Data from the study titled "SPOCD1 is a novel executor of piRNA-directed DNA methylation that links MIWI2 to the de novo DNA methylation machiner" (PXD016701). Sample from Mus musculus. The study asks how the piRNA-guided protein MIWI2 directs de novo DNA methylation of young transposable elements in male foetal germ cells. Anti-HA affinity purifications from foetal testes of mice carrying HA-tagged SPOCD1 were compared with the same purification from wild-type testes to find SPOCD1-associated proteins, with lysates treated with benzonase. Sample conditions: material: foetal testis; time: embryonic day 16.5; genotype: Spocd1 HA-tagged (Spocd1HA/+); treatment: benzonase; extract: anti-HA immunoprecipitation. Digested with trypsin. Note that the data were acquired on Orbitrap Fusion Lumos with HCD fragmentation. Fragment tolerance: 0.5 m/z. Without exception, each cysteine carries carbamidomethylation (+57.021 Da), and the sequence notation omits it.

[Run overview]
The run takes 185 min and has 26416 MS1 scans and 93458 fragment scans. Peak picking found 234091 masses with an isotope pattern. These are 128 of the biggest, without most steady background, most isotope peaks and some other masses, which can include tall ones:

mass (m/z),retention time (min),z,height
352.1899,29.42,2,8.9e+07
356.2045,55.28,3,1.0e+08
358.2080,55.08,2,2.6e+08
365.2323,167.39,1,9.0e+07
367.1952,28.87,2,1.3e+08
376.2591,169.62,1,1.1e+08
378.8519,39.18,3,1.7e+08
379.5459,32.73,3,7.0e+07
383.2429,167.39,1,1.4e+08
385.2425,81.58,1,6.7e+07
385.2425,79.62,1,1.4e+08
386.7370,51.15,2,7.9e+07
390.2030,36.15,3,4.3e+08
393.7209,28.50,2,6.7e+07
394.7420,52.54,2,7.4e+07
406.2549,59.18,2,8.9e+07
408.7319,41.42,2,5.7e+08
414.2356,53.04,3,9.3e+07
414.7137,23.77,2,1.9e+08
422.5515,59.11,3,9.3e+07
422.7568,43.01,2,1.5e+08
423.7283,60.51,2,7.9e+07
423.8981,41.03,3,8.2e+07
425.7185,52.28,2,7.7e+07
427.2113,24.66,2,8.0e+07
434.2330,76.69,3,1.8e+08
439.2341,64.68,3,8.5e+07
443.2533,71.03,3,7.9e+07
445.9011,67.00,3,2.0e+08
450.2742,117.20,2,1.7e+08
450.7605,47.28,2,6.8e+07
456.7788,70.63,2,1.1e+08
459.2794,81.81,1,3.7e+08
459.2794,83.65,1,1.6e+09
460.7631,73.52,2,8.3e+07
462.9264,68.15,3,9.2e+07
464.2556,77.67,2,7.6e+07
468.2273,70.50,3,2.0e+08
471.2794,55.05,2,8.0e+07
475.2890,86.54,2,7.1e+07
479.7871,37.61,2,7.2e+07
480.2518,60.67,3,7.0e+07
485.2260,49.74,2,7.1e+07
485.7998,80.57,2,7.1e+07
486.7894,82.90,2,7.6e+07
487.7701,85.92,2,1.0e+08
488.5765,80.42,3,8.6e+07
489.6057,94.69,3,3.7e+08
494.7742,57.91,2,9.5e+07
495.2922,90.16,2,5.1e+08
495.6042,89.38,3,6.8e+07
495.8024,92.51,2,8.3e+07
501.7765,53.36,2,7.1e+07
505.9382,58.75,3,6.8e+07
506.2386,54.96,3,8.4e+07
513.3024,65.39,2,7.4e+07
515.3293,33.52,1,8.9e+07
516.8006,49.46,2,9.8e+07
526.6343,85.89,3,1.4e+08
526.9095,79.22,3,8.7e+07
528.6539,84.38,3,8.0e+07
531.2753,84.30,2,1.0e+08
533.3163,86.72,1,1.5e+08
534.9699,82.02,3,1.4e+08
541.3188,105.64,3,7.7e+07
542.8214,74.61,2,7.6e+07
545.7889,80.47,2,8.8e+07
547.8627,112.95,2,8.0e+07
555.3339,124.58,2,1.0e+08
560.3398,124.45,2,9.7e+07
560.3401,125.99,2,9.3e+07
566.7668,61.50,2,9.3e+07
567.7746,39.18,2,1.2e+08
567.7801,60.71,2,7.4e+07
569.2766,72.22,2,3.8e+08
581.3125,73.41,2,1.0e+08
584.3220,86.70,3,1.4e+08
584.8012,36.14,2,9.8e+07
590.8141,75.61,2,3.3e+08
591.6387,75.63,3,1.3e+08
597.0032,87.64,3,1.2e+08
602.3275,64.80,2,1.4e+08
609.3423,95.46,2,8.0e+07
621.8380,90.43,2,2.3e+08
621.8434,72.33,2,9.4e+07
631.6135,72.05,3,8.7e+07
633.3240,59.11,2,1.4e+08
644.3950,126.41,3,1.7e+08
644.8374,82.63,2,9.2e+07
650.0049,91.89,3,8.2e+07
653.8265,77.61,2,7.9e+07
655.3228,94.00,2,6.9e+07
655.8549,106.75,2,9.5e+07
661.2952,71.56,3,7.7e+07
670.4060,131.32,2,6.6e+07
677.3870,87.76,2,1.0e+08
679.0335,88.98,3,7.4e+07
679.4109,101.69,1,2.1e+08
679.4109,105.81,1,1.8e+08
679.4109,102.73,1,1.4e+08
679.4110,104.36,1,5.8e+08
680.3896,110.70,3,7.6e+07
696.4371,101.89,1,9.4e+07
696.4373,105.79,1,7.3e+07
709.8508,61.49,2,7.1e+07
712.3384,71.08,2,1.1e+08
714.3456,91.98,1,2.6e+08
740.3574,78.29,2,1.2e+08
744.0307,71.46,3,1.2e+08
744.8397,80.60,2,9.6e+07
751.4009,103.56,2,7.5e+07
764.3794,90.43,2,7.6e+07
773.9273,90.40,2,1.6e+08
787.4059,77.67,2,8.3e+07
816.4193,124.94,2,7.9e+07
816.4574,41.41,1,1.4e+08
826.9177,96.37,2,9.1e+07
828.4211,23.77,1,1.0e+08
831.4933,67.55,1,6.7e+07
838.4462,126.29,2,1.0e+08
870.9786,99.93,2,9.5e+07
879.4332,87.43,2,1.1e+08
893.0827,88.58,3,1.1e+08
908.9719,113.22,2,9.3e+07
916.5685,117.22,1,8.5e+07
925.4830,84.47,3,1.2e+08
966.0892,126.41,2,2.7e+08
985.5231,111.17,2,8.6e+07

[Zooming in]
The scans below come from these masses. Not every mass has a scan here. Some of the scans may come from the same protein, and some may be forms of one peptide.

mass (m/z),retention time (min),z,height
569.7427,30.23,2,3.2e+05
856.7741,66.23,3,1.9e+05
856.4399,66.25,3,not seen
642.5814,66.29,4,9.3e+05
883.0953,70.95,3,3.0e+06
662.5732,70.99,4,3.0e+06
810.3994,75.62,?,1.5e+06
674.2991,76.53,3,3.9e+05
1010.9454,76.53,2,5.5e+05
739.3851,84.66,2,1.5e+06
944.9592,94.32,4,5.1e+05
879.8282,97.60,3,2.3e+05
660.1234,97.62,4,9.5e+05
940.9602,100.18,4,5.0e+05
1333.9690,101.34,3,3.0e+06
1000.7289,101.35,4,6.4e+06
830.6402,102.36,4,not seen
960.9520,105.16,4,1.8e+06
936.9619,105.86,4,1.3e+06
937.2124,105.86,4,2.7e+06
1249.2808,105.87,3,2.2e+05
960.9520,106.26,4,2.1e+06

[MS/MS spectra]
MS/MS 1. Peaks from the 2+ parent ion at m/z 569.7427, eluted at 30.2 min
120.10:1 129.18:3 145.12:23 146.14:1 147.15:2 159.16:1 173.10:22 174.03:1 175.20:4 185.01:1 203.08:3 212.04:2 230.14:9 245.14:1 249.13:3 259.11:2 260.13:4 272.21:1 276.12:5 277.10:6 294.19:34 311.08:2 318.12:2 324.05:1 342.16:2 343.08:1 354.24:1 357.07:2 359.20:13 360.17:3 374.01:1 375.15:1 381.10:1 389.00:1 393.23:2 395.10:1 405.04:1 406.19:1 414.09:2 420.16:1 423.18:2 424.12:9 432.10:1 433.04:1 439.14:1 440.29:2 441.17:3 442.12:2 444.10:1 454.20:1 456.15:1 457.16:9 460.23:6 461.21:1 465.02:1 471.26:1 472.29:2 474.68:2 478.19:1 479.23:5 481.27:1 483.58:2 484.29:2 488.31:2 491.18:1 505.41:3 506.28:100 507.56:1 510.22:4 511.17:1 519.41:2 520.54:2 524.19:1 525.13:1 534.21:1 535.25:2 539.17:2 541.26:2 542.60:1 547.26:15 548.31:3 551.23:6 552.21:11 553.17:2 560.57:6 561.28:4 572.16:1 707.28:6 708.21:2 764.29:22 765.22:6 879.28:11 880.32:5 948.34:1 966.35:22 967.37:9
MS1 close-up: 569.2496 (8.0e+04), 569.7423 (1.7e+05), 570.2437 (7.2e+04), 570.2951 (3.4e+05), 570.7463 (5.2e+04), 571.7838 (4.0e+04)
Explained peaks: y1 = 175.20, y3 = 359.20, y4 = 460.23, y5 = 547.26, y6 = 707.28, y7 = 764.29, y8 = 879.28, y8 2+ = 440.29, y9 = 966.35, b2 = 173.10, b3 = 260.13, b4-H2O = 357.07, a2 = 145.12, y3 isotope = 360.17, y4 isotope = 461.21, y5 isotope = 548.31, y6 isotope = 708.21, y7 isotope = 765.22, y8 isotope = 880.32, y9 isotope = 967.37
Top candidate: TASDGCSTPSR
Confidence in the match: 99%
From: TP53-binding protein 1 (Tp53bp1, P70399)

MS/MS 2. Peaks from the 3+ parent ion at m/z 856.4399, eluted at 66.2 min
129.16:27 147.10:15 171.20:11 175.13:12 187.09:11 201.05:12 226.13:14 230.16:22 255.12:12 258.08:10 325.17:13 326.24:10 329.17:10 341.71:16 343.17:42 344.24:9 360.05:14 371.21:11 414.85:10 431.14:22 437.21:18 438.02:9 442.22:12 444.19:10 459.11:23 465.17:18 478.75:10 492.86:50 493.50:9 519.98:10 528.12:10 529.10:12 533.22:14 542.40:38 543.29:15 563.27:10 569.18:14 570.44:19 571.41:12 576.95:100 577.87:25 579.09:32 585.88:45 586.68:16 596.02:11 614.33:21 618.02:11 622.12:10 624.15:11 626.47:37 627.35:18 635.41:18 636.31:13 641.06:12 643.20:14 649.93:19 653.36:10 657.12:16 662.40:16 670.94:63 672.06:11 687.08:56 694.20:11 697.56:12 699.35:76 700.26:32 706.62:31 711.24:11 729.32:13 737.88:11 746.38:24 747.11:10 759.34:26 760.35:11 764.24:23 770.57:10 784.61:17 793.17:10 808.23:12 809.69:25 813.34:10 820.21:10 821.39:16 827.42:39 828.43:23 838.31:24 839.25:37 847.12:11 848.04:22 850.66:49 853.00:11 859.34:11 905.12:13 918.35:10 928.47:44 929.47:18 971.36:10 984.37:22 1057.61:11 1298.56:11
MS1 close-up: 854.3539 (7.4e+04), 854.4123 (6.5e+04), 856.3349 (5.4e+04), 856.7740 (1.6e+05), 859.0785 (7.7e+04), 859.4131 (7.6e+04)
Explained peaks: y1 = 175.13, y3 = 343.17, y4 = 442.22, y5 = 570.44, y6 = 699.35, y7 = 827.42, y8 = 928.47, y9 = 1057.61, y10 2+ = 579.09, y11 2+ = 614.33, y12 2+ = 649.93, y17 2+ = 905.12, b7 = 759.34, b9 = 984.37, b9 2+ = 492.86, b10 2+ = 542.40, b11 2+ = 585.88, b12 2+ = 635.41, b13 2+ = 670.94, b14 2+ = 706.62, y3-H2O = 325.17, b8-H2O = 838.31, b12-H2O 2+ = 626.47, p-H2O 3+ = 850.66, y6 isotope = 700.26, b7 isotope = 760.35, y7 isotope = 828.43, y8 isotope = 929.47
Top candidate: SEDRPSSPQVSVAAVETKEQVPAR
Confidence in the match: 99%
From: TP53-binding protein 1 (Tp53bp1, P70399)

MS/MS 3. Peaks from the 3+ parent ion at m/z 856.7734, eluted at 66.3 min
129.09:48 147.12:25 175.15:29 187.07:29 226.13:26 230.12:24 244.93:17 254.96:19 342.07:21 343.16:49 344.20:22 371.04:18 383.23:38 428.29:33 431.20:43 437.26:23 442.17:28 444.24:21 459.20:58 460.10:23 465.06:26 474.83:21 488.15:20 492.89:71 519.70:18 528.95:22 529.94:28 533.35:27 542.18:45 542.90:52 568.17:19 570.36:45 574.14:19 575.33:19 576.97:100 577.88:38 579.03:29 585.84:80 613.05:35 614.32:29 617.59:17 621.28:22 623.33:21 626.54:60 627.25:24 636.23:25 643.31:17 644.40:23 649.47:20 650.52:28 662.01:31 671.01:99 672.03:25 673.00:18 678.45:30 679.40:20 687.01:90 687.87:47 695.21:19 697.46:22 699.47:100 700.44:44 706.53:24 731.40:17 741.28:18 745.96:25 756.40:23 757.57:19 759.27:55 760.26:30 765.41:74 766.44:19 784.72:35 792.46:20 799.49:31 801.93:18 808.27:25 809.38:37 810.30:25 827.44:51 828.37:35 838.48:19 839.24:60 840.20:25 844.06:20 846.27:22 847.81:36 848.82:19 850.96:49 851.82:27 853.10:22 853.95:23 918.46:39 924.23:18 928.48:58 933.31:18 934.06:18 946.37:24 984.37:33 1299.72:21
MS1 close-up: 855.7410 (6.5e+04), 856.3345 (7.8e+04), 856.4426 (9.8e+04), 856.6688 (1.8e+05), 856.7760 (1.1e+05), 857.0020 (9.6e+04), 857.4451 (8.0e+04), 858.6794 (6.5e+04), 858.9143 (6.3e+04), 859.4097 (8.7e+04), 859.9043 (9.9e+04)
Explained peaks: y1 = 175.15, y3 = 343.16, y4 = 442.17, y5 = 570.36, y7 = 827.44, y8 = 928.48, y11 2+ = 614.32, y15 2+ = 792.46, y22 3+ = 784.72, b4 = 488.15, b7 = 759.27, b9 = 984.37, b9 2+ = 492.89, b10 2+ = 542.18, b11 2+ = 585.84, b13 2+ = 671.01, b14 2+ = 706.53, b5-NH3 = 568.17, b7-H2O = 741.28, b14-H2O 2+ = 697.46, y19 3+ or b13-H2O 2+ = 662.01, y13 2+ or y6 = 699.47, b7 isotope = 760.26, y7 isotope = 828.37
Top candidate: SEDRPSSPQVSVAAVETKEQVPAR at M+1
Confidence in the match: 99%
From: TP53-binding protein 1 (Tp53bp1, P70399)

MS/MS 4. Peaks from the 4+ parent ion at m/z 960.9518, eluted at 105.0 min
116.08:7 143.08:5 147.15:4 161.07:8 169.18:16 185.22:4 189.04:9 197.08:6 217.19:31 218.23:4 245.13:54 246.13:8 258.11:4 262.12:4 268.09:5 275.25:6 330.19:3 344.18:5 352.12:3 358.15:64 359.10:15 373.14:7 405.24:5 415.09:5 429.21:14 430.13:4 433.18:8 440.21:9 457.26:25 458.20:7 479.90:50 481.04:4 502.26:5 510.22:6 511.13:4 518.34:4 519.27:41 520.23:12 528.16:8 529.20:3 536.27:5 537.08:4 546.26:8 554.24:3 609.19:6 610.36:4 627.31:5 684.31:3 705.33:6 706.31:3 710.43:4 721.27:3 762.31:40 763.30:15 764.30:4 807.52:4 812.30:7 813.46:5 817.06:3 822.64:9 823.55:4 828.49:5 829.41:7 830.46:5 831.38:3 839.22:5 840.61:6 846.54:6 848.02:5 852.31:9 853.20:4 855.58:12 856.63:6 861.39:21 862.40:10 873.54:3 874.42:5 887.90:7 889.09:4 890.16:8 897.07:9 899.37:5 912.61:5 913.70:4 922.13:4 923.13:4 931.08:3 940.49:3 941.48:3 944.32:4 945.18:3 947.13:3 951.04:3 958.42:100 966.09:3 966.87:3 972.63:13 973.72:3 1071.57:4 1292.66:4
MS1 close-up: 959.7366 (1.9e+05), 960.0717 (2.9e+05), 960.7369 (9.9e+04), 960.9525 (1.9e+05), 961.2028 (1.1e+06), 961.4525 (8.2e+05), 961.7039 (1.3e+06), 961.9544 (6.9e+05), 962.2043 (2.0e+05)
Explained peaks: y1 = 147.15, y2 = 275.25, y4 = 519.27, y6 = 705.33, y7 = 762.31, y8 = 861.39, y9 = 958.42, y9 2+ = 479.90, y10 = 1071.57, b2 = 189.04, b4 = 433.18, b4 2+ = 217.19, b5 = 546.26, b8 = 829.41, b23 2+ = 1292.66, y4-NH3 = 502.26, y9-H2O = 940.49, b3-H2O = 268.09, b5-H2O = 528.16, b6-H2O = 627.31, b16-H2O 2+ = 852.31, a2 = 161.07, y4 isotope = 520.23, b5-H2O isotope = 529.20, y6 isotope = 706.31, y7 isotope = 763.30, y8 isotope = 862.40
Top candidate: STPFIVPSS[Phospho]PTEQGGRKDEPMDM[Oxidation]SVIPVGGEPFQK
Confidence in the match: 25%
Not ruled out: STPFIVPSS[Phospho]PTEQGGRKDEPM[Oxidation]DMSVIPVGGEPFQK (confidence 25%); STPFIVPS[Phospho]SPTEQGGRKDEPM[Oxidation]DMSVIPVGGEPFQK (confidence 10%)
From: TP53-binding protein 1 (Tp53bp1, P70399), if the peptide is right

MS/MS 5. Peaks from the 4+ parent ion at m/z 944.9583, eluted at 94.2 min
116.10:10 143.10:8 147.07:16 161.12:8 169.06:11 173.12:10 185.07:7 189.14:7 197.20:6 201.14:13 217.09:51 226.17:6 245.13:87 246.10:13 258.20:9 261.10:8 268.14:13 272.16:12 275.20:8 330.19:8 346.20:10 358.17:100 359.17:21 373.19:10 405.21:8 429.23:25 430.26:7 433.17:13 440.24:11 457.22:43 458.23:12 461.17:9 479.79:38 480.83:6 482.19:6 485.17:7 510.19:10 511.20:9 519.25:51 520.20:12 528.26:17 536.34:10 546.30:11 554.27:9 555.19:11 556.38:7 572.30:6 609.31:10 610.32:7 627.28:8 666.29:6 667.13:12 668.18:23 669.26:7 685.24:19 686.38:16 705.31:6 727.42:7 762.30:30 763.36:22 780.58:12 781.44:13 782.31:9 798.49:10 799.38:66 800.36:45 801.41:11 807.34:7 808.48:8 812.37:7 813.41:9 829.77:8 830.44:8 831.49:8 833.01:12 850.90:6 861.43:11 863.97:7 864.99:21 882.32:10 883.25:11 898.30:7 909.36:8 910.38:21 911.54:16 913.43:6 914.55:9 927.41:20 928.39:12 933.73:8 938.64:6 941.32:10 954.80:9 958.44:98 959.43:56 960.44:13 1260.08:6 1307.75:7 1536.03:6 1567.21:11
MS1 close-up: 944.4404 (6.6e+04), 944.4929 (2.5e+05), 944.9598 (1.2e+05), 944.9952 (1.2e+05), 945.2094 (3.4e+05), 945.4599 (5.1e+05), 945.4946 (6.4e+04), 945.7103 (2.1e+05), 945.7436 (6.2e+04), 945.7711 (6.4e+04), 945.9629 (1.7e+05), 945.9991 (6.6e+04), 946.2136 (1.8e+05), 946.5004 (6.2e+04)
Explained peaks: y1 = 147.07, y2 = 275.20, y4 = 519.25, y6 = 705.31, y7 = 762.30, y8 = 861.43, y9 = 958.44, y9 2+ = 479.79, y10 2+ = 536.34, y26 3+ = 954.80, y29 2+ = 1567.21, b2 = 189.14, b4 = 433.17, b4 2+ = 217.09, b5 = 546.30, b3-H2O = 268.14, b5-H2O = 528.26, b6-H2O = 627.28, b9-H2O = 898.30, a2 = 161.12, a3 or y2-NH3 = 258.20, y3-NH3 or a4 = 405.21, y4 isotope = 520.20, y9 isotope = 959.43
Top candidate: STPFIVPSSPTEQGGRKDEPM[Oxidation]DM[Oxidation]SVIPVGGEPFQK
Confidence in the match: 90%
From: TP53-binding protein 1 (Tp53bp1, P70399)

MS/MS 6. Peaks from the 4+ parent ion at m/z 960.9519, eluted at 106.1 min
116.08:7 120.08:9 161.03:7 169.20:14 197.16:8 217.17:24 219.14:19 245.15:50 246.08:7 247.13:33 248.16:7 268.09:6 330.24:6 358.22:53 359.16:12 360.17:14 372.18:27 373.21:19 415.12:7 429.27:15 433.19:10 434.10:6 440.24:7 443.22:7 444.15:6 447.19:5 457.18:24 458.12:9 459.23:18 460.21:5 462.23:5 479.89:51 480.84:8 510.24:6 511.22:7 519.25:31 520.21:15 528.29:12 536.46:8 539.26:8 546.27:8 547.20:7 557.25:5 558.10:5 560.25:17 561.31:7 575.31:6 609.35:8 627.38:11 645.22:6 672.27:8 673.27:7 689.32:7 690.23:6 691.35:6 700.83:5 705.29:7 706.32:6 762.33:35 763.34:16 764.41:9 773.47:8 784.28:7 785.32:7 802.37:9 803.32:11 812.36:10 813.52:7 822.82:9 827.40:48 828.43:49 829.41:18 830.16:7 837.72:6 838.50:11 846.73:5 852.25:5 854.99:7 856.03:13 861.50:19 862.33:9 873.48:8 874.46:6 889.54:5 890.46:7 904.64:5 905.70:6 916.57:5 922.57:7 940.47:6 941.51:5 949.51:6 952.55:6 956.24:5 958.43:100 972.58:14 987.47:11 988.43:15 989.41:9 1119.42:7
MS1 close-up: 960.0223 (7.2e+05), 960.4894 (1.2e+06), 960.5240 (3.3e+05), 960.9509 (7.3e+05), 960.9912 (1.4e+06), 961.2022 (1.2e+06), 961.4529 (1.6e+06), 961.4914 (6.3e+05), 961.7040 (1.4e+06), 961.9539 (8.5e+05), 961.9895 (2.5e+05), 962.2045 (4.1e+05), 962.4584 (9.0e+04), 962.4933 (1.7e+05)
Explained peaks: y4 = 519.25, y6 = 705.29, y7 = 762.33, y9 = 958.43, y9 2+ = 479.89, y10 2+ = 536.46, b4 = 433.19, b4 2+ = 217.17, b5 = 546.27, b6 = 645.22, y9-H2O = 940.47, y18-H2O 2+ = 987.47, b3-H2O = 268.09, b5-H2O = 528.29, b6-H2O = 627.38, a2 = 161.03, b16-H3PO4 2+ or b8-NH3 = 812.36, y8 or b16 2+ = 861.50, imm F = 120.08, y7 isotope = 763.34
Top candidate: STPFIVPSS[Phospho]PTEQGGRKDEPM[Oxidation]DMSVIPVGGEPFQK
Confidence in the match: 20%
Not ruled out: STPFIVPSS[Phospho]PTEQGGRKDEPMDM[Oxidation]SVIPVGGEPFQK (confidence 20%); STPFIVPSSPTEQGGRKDEPMDM[Oxidation]S[Phospho]VIPVGGEPFQK (confidence 10%); STPFIVPS[Phospho]SPTEQGGRKDEPMDM[Oxidation]SVIPVGGEPFQK (confidence 5%)
From: TP53-binding protein 1 (Tp53bp1, P70399), if the peptide is right

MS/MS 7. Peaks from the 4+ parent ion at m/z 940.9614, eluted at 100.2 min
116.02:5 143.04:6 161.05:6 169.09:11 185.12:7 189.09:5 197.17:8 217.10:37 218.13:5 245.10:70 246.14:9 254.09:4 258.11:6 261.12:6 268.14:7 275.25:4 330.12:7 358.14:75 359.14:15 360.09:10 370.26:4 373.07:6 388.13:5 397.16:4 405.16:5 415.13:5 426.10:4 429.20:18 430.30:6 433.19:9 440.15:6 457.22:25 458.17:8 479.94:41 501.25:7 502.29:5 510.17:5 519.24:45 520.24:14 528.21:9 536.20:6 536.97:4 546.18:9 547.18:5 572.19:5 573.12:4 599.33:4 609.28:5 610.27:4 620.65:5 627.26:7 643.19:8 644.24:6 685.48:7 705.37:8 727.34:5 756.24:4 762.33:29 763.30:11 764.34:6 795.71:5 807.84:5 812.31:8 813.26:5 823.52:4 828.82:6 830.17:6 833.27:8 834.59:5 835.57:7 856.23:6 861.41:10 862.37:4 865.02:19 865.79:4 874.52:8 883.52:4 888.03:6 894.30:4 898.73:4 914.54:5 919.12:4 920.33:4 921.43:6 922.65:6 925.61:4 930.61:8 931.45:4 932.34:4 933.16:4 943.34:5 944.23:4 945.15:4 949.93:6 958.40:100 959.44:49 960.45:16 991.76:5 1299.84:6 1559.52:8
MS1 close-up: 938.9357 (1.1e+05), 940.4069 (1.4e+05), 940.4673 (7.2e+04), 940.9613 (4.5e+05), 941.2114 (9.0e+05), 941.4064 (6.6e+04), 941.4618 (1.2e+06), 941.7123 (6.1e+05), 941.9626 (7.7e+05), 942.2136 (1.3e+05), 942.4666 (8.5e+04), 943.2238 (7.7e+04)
Explained peaks: y2 = 275.25, y4 = 519.24, y6 = 705.37, y7 = 762.33, y8 = 861.41, y9 = 958.40, y9 2+ = 479.94, y16 2+ = 874.52, b2 = 189.09, b4 = 433.19, b4 2+ = 217.10, b5 = 546.18, y4-H2O = 501.25, b3-H2O = 268.14, b5-H2O = 528.21, a2 = 161.05, y4 isotope = 520.24, y7 isotope = 763.30, y8 isotope = 862.37, y9 isotope = 959.44
Top candidate: STPFIVPSSPTEQGGRKDEPM[Oxidation]DMSVIPVGGEPFQK
Confidence in the match: 50%
Not ruled out: STPFIVPSSPTEQGGRKDEPMDM[Oxidation]SVIPVGGEPFQK (confidence 40%)
From: TP53-binding protein 1 (Tp53bp1, P70399)

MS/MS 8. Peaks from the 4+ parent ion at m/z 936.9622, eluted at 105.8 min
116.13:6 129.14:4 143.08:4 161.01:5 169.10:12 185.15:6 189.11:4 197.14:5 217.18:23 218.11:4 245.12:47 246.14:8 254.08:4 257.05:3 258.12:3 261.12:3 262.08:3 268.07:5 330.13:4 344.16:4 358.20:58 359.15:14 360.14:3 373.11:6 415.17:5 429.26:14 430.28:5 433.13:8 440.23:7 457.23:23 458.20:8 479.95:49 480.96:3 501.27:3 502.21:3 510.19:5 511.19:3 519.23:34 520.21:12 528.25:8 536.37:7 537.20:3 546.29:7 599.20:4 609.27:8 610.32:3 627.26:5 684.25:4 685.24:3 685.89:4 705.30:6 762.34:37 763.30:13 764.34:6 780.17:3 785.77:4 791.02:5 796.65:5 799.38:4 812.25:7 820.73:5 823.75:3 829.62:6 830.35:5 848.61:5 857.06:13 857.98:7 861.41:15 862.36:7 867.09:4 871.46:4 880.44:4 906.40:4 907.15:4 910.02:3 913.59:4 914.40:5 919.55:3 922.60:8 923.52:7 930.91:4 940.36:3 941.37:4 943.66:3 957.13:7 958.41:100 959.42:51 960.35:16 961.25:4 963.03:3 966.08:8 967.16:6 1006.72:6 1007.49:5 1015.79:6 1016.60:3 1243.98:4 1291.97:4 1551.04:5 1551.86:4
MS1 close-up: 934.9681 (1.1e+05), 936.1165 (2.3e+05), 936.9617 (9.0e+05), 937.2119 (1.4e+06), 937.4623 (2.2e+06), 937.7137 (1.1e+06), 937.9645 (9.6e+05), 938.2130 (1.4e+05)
Compared with scan 5, this peptide measures about 31.98 Da lighter. The peaks in common include that scan's b4 2+, b5, y4, y6, y7, y8, y9 and y9 2+.
Explained peaks: y4 = 519.23, y6 = 705.30, y7 = 762.34, y8 = 861.41, y9 = 958.41, y9 2+ = 479.95, y17 2+ = 930.91, b2 = 189.11, b4 = 433.13, b4 2+ = 217.18, b5 = 546.29, y4-H2O = 501.27, y4-NH3 = 502.21, y9-NH3 = 941.37, y17-NH3 2+ = 922.60, b3-H2O = 268.07, b5-H2O = 528.25, b6-H2O = 627.26, a2 = 161.01, y4 isotope = 520.21, y7 isotope = 763.30, y8 isotope = 862.36, y9 isotope = 959.42
Top candidate: STPFIVPSSPTEQGGRKDEPMDMSVIPVGGEPFQK
Confidence in the match: 90%
From: TP53-binding protein 1 (Tp53bp1, P70399)

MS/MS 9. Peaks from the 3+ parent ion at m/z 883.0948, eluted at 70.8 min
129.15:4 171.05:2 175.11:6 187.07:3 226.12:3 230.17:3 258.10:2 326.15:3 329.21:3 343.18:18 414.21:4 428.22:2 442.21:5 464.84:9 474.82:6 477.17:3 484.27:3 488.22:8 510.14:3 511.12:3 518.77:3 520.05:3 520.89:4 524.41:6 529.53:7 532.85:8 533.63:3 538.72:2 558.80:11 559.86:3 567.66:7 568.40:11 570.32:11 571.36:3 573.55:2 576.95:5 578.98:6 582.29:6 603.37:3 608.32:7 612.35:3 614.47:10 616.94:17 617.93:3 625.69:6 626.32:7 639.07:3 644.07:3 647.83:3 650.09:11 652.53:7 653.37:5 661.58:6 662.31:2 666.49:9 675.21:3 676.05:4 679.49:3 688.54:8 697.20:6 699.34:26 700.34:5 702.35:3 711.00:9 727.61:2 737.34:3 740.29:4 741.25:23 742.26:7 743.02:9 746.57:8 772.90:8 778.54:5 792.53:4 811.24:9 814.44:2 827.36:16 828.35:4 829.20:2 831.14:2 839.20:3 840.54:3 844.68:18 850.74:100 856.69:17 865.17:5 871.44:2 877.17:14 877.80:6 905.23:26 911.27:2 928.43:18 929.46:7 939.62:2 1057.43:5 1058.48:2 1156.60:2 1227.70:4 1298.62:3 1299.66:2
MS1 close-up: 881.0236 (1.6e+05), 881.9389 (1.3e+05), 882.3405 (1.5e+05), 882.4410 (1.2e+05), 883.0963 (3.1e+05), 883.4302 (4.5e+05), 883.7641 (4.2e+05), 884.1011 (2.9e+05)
Compared with scan 2, this peptide measures about 79.96 Da heavier. Recurring here: that scan's y4, y5, y6, y7, y8, y11 2+, y12 2+ and y17 2+. Moved by the same mass, divided by the ion's charge: that scan's b7 to 839.20, b9 2+ to 532.85, b13 2+ to 711.00.
Explained peaks: y1 = 175.11, y3 = 343.18, y4 = 442.21, y5 = 570.32, y6 = 699.34, y7 = 827.36, y8 = 928.43, y8 2+ = 464.84, y10 = 1156.60, y11 = 1227.70, y11 2+ = 614.47, y12 = 1298.62, y12 2+ = 650.09, y14 2+ = 743.02, y16 2+ = 856.69, y17 2+ = 905.23, y19 3+ = 688.54, b4 = 488.22, b7 = 839.20, b9 2+ = 532.85, b13 2+ = 711.00, y3-NH3 = 326.15, y18-H3PO4 2+ = 939.62, b7-H3PO4 = 741.25, b12-H3PO4 2+ = 626.32, b12-H2O 2+ = 666.49, p-H3PO4 3+ = 850.74, p-H2O 3+ = 877.17, y5 isotope = 571.36, y6 isotope = 700.34, b7-H3PO4 isotope = 742.26, y7 isotope = 828.35, y8 isotope = 929.46, y12 isotope = 1299.66
Top candidate: SEDRPSS[Phospho]PQVSVAAVETKEQVPAR
Confidence in the match: 85%
Not ruled out: SEDRPS[Phospho]SPQVSVAAVETKEQVPAR (confidence 10%); S[Phospho]EDRPSSPQVSVAAVETKEQVPAR (confidence 5%)
From: TP53-binding protein 1 (Tp53bp1, P70399)

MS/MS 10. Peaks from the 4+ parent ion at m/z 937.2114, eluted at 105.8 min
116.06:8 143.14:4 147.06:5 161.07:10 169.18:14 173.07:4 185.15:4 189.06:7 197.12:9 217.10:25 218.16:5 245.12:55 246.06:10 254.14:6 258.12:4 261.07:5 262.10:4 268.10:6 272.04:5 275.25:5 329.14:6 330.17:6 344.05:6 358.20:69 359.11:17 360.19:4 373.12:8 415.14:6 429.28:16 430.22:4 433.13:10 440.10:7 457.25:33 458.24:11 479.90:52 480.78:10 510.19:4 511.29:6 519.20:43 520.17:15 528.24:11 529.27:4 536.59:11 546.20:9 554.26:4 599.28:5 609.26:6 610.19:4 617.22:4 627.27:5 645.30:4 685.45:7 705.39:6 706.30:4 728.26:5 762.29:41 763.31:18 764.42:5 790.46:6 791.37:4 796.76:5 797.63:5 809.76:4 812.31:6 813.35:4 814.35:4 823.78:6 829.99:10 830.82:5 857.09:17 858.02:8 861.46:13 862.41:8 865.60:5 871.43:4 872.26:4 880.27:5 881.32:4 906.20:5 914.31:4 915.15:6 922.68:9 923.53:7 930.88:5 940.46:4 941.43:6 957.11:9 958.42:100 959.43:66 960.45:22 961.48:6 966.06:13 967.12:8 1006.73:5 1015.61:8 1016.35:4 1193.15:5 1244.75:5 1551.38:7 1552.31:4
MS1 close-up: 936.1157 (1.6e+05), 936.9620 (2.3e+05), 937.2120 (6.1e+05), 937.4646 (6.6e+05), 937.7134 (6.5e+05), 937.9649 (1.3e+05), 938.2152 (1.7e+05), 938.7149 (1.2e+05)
Explained peaks: y1 = 147.06, y2 = 275.25, y4 = 519.20, y6 = 705.39, y7 = 762.29, y8 = 861.46, y9 = 958.42, y9 2+ = 479.90, y17 2+ = 930.88, b2 = 189.06, b4 = 433.13, b4 2+ = 217.10, b5 = 546.20, b6 = 645.30, b23 2+ = 1244.75, b23 3+ = 829.99, y9-H2O = 940.46, y9-NH3 = 941.43, b3-H2O = 268.10, b5-H2O = 528.24, b6-H2O = 627.27, a2 = 161.07, y4 isotope = 520.17, b5-H2O isotope = 529.27, y6 isotope = 706.30, y7 isotope = 763.31, y8 isotope = 862.41, y9 isotope = 959.43
Top candidate: STPFIVPSSPTEQGGRKDEPMDMSVIPVGGEPFQK at M+1
Confidence in the match: 90%
From: TP53-binding protein 1 (Tp53bp1, P70399)

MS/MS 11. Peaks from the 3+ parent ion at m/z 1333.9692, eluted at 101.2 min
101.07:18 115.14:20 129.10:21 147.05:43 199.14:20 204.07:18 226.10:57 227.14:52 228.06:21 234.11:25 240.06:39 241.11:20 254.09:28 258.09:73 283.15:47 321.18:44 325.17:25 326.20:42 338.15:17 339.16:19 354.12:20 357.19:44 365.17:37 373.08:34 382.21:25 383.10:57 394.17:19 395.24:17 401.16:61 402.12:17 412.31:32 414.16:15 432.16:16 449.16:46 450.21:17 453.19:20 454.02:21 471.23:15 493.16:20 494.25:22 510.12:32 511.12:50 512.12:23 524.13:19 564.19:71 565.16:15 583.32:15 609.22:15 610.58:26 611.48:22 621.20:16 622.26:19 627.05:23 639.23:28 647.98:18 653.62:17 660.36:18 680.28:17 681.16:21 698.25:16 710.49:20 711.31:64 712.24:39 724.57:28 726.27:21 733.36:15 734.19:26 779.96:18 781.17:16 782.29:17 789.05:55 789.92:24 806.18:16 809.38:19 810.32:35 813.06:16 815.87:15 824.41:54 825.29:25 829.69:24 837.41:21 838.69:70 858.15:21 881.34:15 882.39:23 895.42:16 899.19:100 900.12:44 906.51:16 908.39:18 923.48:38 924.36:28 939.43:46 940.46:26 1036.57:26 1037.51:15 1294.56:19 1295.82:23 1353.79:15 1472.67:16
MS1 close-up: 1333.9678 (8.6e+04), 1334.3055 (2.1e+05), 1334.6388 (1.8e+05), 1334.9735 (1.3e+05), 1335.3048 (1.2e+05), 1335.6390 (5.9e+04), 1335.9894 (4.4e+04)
Explained peaks: y1 = 147.05, y2 = 234.11, y3 = 321.18, y4 = 449.16, y5 = 564.19, y6 = 711.31, y7 = 824.41, y8 = 939.43, y16 2+ = 899.19, y25 2+ = 1353.79, b2 = 258.09, b3 = 357.19, b7 = 810.32, b8 = 923.48, b9 = 1036.57, b10 2+ = 583.32, b11 = 1294.56, b11 2+ = 647.98, b14 2+ = 789.05, b15 2+ = 838.69, y1-H2O = 129.10, y4-NH3 = 432.16, b2-H2O = 240.06, b3-H2O = 339.16, y4 isotope = 450.21, y5 isotope = 565.16, y7 isotope = 825.29, b8 isotope = 924.36, y8 isotope = 940.46, b9 isotope = 1037.51
Top candidate: EQVPARELLEEGPQVQPSSEPEVSSTQEDLFDQSSK
Confidence in the match: 99%
From: TP53-binding protein 1 (Tp53bp1, P70399)

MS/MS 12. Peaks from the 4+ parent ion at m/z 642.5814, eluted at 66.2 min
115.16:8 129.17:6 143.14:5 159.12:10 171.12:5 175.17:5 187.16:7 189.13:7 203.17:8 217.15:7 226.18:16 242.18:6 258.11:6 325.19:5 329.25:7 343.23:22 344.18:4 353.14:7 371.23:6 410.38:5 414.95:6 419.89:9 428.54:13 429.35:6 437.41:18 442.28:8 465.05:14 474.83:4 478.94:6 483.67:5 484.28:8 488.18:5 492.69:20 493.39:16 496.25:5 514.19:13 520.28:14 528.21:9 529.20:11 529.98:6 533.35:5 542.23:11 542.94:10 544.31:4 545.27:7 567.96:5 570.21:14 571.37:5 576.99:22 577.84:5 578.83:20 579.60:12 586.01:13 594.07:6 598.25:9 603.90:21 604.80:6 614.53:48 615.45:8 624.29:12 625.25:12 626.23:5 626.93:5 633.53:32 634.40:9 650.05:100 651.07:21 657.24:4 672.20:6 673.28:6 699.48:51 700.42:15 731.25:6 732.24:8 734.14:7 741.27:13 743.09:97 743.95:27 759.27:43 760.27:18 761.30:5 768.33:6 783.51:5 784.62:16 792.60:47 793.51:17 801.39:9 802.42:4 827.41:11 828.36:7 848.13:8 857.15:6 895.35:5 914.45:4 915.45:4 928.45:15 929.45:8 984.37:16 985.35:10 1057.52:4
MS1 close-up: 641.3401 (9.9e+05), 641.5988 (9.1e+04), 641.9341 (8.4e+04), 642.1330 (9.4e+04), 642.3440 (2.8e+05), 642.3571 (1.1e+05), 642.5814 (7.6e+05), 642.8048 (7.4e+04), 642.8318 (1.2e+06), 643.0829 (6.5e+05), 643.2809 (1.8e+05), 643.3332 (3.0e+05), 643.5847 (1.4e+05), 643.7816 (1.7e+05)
The same neutral mass as scan 2, in a different charge state and at about the same time. Recurring here: scan 2's y4, y5, y7, y8, y9, y10 2+, y11 2+ and y12 2+.
Explained peaks: y1 = 175.17, y3 = 343.23, y4 = 442.28, y5 = 570.21, y7 = 827.41, y8 = 928.45, y9 = 1057.52, y10 2+ = 578.83, y11 2+ = 614.53, y12 2+ = 650.05, y14 2+ = 743.09, y15 2+ = 792.60, y17 3+ = 603.90, b2 = 217.15, b4 = 488.18, b6 = 672.20, b7 = 759.27, b9 = 984.37, b9 2+ = 492.69, b10 2+ = 542.23, b11 2+ = 586.01, y3-H2O = 325.19, b7-H2O = 741.27, a2 = 189.13, y13 2+ or y6 = 699.48, y5 isotope = 571.37, b7 isotope = 760.27, y8 isotope = 929.45, b9 isotope = 985.35
Top candidate: SEDRPSSPQVSVAAVETKEQVPAR
Confidence in the match: 99%
From: TP53-binding protein 1 (Tp53bp1, P70399)

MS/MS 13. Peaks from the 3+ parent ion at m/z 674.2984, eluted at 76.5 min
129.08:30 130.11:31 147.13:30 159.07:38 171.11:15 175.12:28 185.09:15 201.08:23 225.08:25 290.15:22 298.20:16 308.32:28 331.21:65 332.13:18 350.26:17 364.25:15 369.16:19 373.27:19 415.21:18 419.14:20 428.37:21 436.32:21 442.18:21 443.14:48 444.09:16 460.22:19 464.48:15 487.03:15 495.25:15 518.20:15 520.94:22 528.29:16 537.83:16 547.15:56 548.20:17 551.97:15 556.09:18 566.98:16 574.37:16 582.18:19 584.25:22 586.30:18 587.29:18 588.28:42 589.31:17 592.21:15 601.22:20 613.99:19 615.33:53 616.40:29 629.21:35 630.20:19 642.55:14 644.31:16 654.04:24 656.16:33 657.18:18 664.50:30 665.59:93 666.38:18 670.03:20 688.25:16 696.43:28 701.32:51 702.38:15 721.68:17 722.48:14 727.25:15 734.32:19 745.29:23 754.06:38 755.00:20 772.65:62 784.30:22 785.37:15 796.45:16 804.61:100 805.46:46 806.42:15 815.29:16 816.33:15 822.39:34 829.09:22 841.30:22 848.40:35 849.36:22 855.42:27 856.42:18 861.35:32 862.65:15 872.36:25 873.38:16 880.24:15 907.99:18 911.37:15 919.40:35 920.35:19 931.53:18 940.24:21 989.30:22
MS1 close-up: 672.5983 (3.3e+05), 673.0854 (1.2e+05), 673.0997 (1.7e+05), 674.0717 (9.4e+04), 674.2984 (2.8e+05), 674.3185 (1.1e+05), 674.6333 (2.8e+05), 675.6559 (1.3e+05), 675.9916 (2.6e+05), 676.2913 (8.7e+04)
Explained peaks: y1 = 147.13, y3 = 331.21, y5 = 588.28, y6 = 701.32, y7 = 848.40, y8 = 919.40, y8 2+ = 460.22, y10 2+ = 574.37, b2 = 290.15, b3 = 419.14, b4 = 547.15, b5 = 644.31, b6 = 745.29, b8 = 989.30, b8 2+ = 495.25, b9 2+ = 551.97, b10 2+ = 587.29, y1-H2O = 129.08, y1-NH3 = 130.11, y4-NH3 = 442.18, b6-H2O = 727.25, b4 isotope = 548.20, y5 isotope = 589.31, y6 isotope = 702.38, y7 isotope = 849.36, y8 isotope = 920.35
Top candidate: CEEQPTEDIAM[Oxidation]IEQPSK
Confidence in the match: 99%
From: TP53-binding protein 1 (Tp53bp1, P70399)

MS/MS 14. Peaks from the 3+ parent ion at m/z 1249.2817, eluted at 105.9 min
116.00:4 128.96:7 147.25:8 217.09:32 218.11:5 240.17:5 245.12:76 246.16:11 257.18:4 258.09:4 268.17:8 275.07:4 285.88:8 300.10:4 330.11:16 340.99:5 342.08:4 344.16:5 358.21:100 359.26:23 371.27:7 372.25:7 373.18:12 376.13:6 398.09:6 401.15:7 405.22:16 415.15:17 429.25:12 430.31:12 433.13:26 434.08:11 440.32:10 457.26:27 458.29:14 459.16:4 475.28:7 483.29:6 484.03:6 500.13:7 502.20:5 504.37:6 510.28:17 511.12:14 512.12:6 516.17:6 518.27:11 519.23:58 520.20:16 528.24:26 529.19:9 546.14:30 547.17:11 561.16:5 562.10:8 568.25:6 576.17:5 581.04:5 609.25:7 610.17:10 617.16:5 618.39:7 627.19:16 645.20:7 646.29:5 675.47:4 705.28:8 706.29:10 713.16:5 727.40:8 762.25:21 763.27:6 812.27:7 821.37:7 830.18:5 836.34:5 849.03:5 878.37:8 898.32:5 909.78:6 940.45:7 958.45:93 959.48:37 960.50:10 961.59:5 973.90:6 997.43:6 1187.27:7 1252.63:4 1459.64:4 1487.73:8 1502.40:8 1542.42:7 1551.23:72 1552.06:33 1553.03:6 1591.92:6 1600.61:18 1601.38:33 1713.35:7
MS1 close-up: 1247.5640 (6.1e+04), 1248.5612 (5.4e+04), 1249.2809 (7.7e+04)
Explained peaks: y2 = 275.07, y4 = 519.23, y6 = 705.28, y7 = 762.25, y9 = 958.45, y29 2+ = 1551.23, y30 2+ = 1600.61, b4 = 433.13, b4 2+ = 217.09, b5 = 546.14, b6 = 645.20, b16 2+ = 821.37, y2-H2O = 257.18, y4-NH3 = 502.20, y9-H2O = 940.45, b4-H2O = 415.15, b5-H2O = 528.24, b6-H2O = 627.19, b9-H2O = 898.32, a5 = 518.27, y3-NH3 or a4 = 405.22, b4 isotope = 434.08, y4 isotope = 520.20, b5-H2O isotope = 529.19, b5 isotope = 547.17, y7 isotope = 763.27, y9 isotope = 959.48
Top candidate: STPFIVPSSPTEQGGRKDEPMDMSVIPVGGEPFQK at M+1
Confidence in the match: 90%
From: TP53-binding protein 1 (Tp53bp1, P70399)

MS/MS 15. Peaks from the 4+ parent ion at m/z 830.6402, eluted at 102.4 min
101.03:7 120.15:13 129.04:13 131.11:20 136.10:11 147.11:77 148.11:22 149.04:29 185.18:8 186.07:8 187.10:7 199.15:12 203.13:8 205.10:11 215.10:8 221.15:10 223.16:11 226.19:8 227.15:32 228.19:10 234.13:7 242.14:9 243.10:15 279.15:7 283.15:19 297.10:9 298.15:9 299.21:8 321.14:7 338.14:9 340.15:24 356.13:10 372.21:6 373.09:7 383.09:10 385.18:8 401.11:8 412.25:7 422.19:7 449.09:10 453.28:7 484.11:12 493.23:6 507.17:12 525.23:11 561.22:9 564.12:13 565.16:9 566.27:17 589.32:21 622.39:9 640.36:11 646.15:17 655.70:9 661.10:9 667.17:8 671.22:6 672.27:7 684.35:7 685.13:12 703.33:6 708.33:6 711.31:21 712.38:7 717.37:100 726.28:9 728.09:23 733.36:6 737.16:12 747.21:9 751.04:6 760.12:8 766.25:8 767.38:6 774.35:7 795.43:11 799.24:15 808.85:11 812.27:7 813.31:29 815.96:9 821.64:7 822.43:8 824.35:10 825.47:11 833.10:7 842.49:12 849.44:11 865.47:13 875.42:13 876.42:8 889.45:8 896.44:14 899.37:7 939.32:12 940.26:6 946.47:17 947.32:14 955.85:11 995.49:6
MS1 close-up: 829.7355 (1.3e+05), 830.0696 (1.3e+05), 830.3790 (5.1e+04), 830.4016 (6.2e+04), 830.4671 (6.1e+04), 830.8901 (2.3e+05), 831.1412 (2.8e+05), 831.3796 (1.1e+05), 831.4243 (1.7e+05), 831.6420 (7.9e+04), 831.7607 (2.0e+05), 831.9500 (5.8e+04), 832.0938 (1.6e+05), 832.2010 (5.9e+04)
Compared with scan 11, this peptide measures about 680.35 Da lighter. Recurring here: that scan's y1, y2, y3, y5, y6, y7 and y8. Shifted by that mass: scan 11's b8 to 243.10 (b2 here).
Explained peaks: y1 = 147.11, y2 = 234.13, y3 = 321.14, y5 = 564.12, y6 = 711.31, y7 = 824.35, y8 = 939.32, b2 = 243.10, b6 = 671.22, b8 = 896.44, b9 = 995.49, b16 2+ = 875.42, y1-H2O = 129.04, b3-H2O = 338.14, a2 = 215.10, b3 or y6 2+ = 356.13, imm F = 120.15, y6 isotope = 712.38, y8 isotope = 940.26
Top candidate: ELLEEGPQVQPSSEPEVSSTQEDLFDQSSK
Confidence in the match: 90%
From: TP53-binding protein 1 (Tp53bp1, P70399)

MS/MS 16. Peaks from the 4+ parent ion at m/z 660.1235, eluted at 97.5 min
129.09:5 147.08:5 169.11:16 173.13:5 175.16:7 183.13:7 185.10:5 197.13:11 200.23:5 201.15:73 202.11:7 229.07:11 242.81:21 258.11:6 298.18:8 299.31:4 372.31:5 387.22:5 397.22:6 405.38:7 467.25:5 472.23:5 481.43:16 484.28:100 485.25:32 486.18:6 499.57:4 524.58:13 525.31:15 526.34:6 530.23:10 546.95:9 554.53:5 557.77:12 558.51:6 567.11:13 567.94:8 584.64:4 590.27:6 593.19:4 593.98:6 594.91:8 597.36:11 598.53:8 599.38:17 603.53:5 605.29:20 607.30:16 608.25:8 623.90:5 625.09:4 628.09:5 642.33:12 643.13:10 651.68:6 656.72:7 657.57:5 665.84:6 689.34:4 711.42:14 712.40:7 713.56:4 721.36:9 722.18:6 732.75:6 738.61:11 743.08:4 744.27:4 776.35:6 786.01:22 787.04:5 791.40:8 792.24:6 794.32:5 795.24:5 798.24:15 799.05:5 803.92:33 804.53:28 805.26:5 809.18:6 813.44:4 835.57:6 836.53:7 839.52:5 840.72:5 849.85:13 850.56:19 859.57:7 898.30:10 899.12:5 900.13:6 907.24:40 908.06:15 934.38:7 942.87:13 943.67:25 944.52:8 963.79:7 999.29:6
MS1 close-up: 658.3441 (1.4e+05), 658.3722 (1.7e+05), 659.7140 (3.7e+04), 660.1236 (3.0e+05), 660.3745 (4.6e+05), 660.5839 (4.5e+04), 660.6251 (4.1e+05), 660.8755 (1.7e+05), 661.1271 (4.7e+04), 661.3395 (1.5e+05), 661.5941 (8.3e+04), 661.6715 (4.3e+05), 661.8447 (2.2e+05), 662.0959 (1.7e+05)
Explained peaks: y1 = 175.16, y3 = 387.22, y4 = 484.28, y4 2+ = 242.81, y5 = 597.36, y6 = 711.42, y7 = 839.52, y17 2+ = 942.87, y20 3+ = 738.61, y22 3+ = 803.92, b2 = 229.07, b8 = 850.56, b9 = 907.24, b11 2+ = 546.95, b14 2+ = 721.36, b14 3+ = 481.43, b6-H2O = 607.30, a2 = 201.15, a3 = 298.18, y4 isotope = 485.25, b6-H2O isotope = 608.25, y6 isotope = 712.40, b9 isotope = 908.06
Top candidate: DIPVTVQPGKGIHVVEEQNLPLVR
Confidence in the match: 99%
From: TP53-binding protein 1 (Tp53bp1, P70399)

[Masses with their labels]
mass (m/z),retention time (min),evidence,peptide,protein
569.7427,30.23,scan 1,TASDGCSTPSR,Tp53bp1
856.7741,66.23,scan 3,SEDRPSSPQVSVAAVETKEQVPAR at M+1,Tp53bp1
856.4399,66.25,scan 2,SEDRPSSPQVSVAAVETKEQVPAR,Tp53bp1
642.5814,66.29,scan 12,SEDRPSSPQVSVAAVETKEQVPAR,Tp53bp1
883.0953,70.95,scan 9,SEDRPSS[Phospho]PQVSVAAVETKEQVPAR (site uncertain),Tp53bp1
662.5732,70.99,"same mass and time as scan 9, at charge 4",SEDRPSS[Phospho]PQVSVAAVETKEQVPAR (site uncertain),Tp53bp1
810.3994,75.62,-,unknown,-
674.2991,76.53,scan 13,CEEQPTEDIAM[Oxidation]IEQPSK,Tp53bp1
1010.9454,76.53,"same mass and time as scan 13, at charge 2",CEEQPTEDIAM[Oxidation]IEQPSK,Tp53bp1
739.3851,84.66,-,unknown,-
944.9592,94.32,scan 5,STPFIVPSSPTEQGGRKDEPM[Oxidation]DM[Oxidation]SVIPVGGEPFQK,Tp53bp1
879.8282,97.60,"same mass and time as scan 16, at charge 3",DIPVTVQPGKGIHVVEEQNLPLVR,Tp53bp1
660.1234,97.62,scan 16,DIPVTVQPGKGIHVVEEQNLPLVR,Tp53bp1
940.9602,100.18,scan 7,STPFIVPSSPTEQGGRKDEPM[Oxidation]DMSVIPVGGEPFQK (site uncertain),Tp53bp1
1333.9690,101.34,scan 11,EQVPARELLEEGPQVQPSSEPEVSSTQEDLFDQSSK,Tp53bp1
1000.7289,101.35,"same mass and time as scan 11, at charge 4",EQVPARELLEEGPQVQPSSEPEVSSTQEDLFDQSSK,Tp53bp1
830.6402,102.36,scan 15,ELLEEGPQVQPSSEPEVSSTQEDLFDQSSK,Tp53bp1
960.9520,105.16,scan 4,STPFIVPSS[Phospho]PTEQGGRKDEPMDM[Oxidation]SVIPVGGEPFQK (only a guess),"Tp53bp1, if the peptide is right"
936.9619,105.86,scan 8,STPFIVPSSPTEQGGRKDEPMDMSVIPVGGEPFQK,Tp53bp1
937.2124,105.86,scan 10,STPFIVPSSPTEQGGRKDEPMDMSVIPVGGEPFQK at M+1,Tp53bp1
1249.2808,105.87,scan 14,STPFIVPSSPTEQGGRKDEPMDMSVIPVGGEPFQK at M+1,Tp53bp1
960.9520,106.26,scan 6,STPFIVPSS[Phospho]PTEQGGRKDEPM[Oxidation]DMSVIPVGGEPFQK (only a guess),"Tp53bp1, if the peptide is right"

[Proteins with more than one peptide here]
- Scans 1, 2, 3, 5, 7, 8, 9, 10, 11, 12, 13, 14, 15 and 16: 7 peptides of TP53-binding protein 1 (Tp53bp1, P70399). These scans cover residues 221-326 and 374-408 of its 1969 residues. Scans 4 and 6 may belong here too.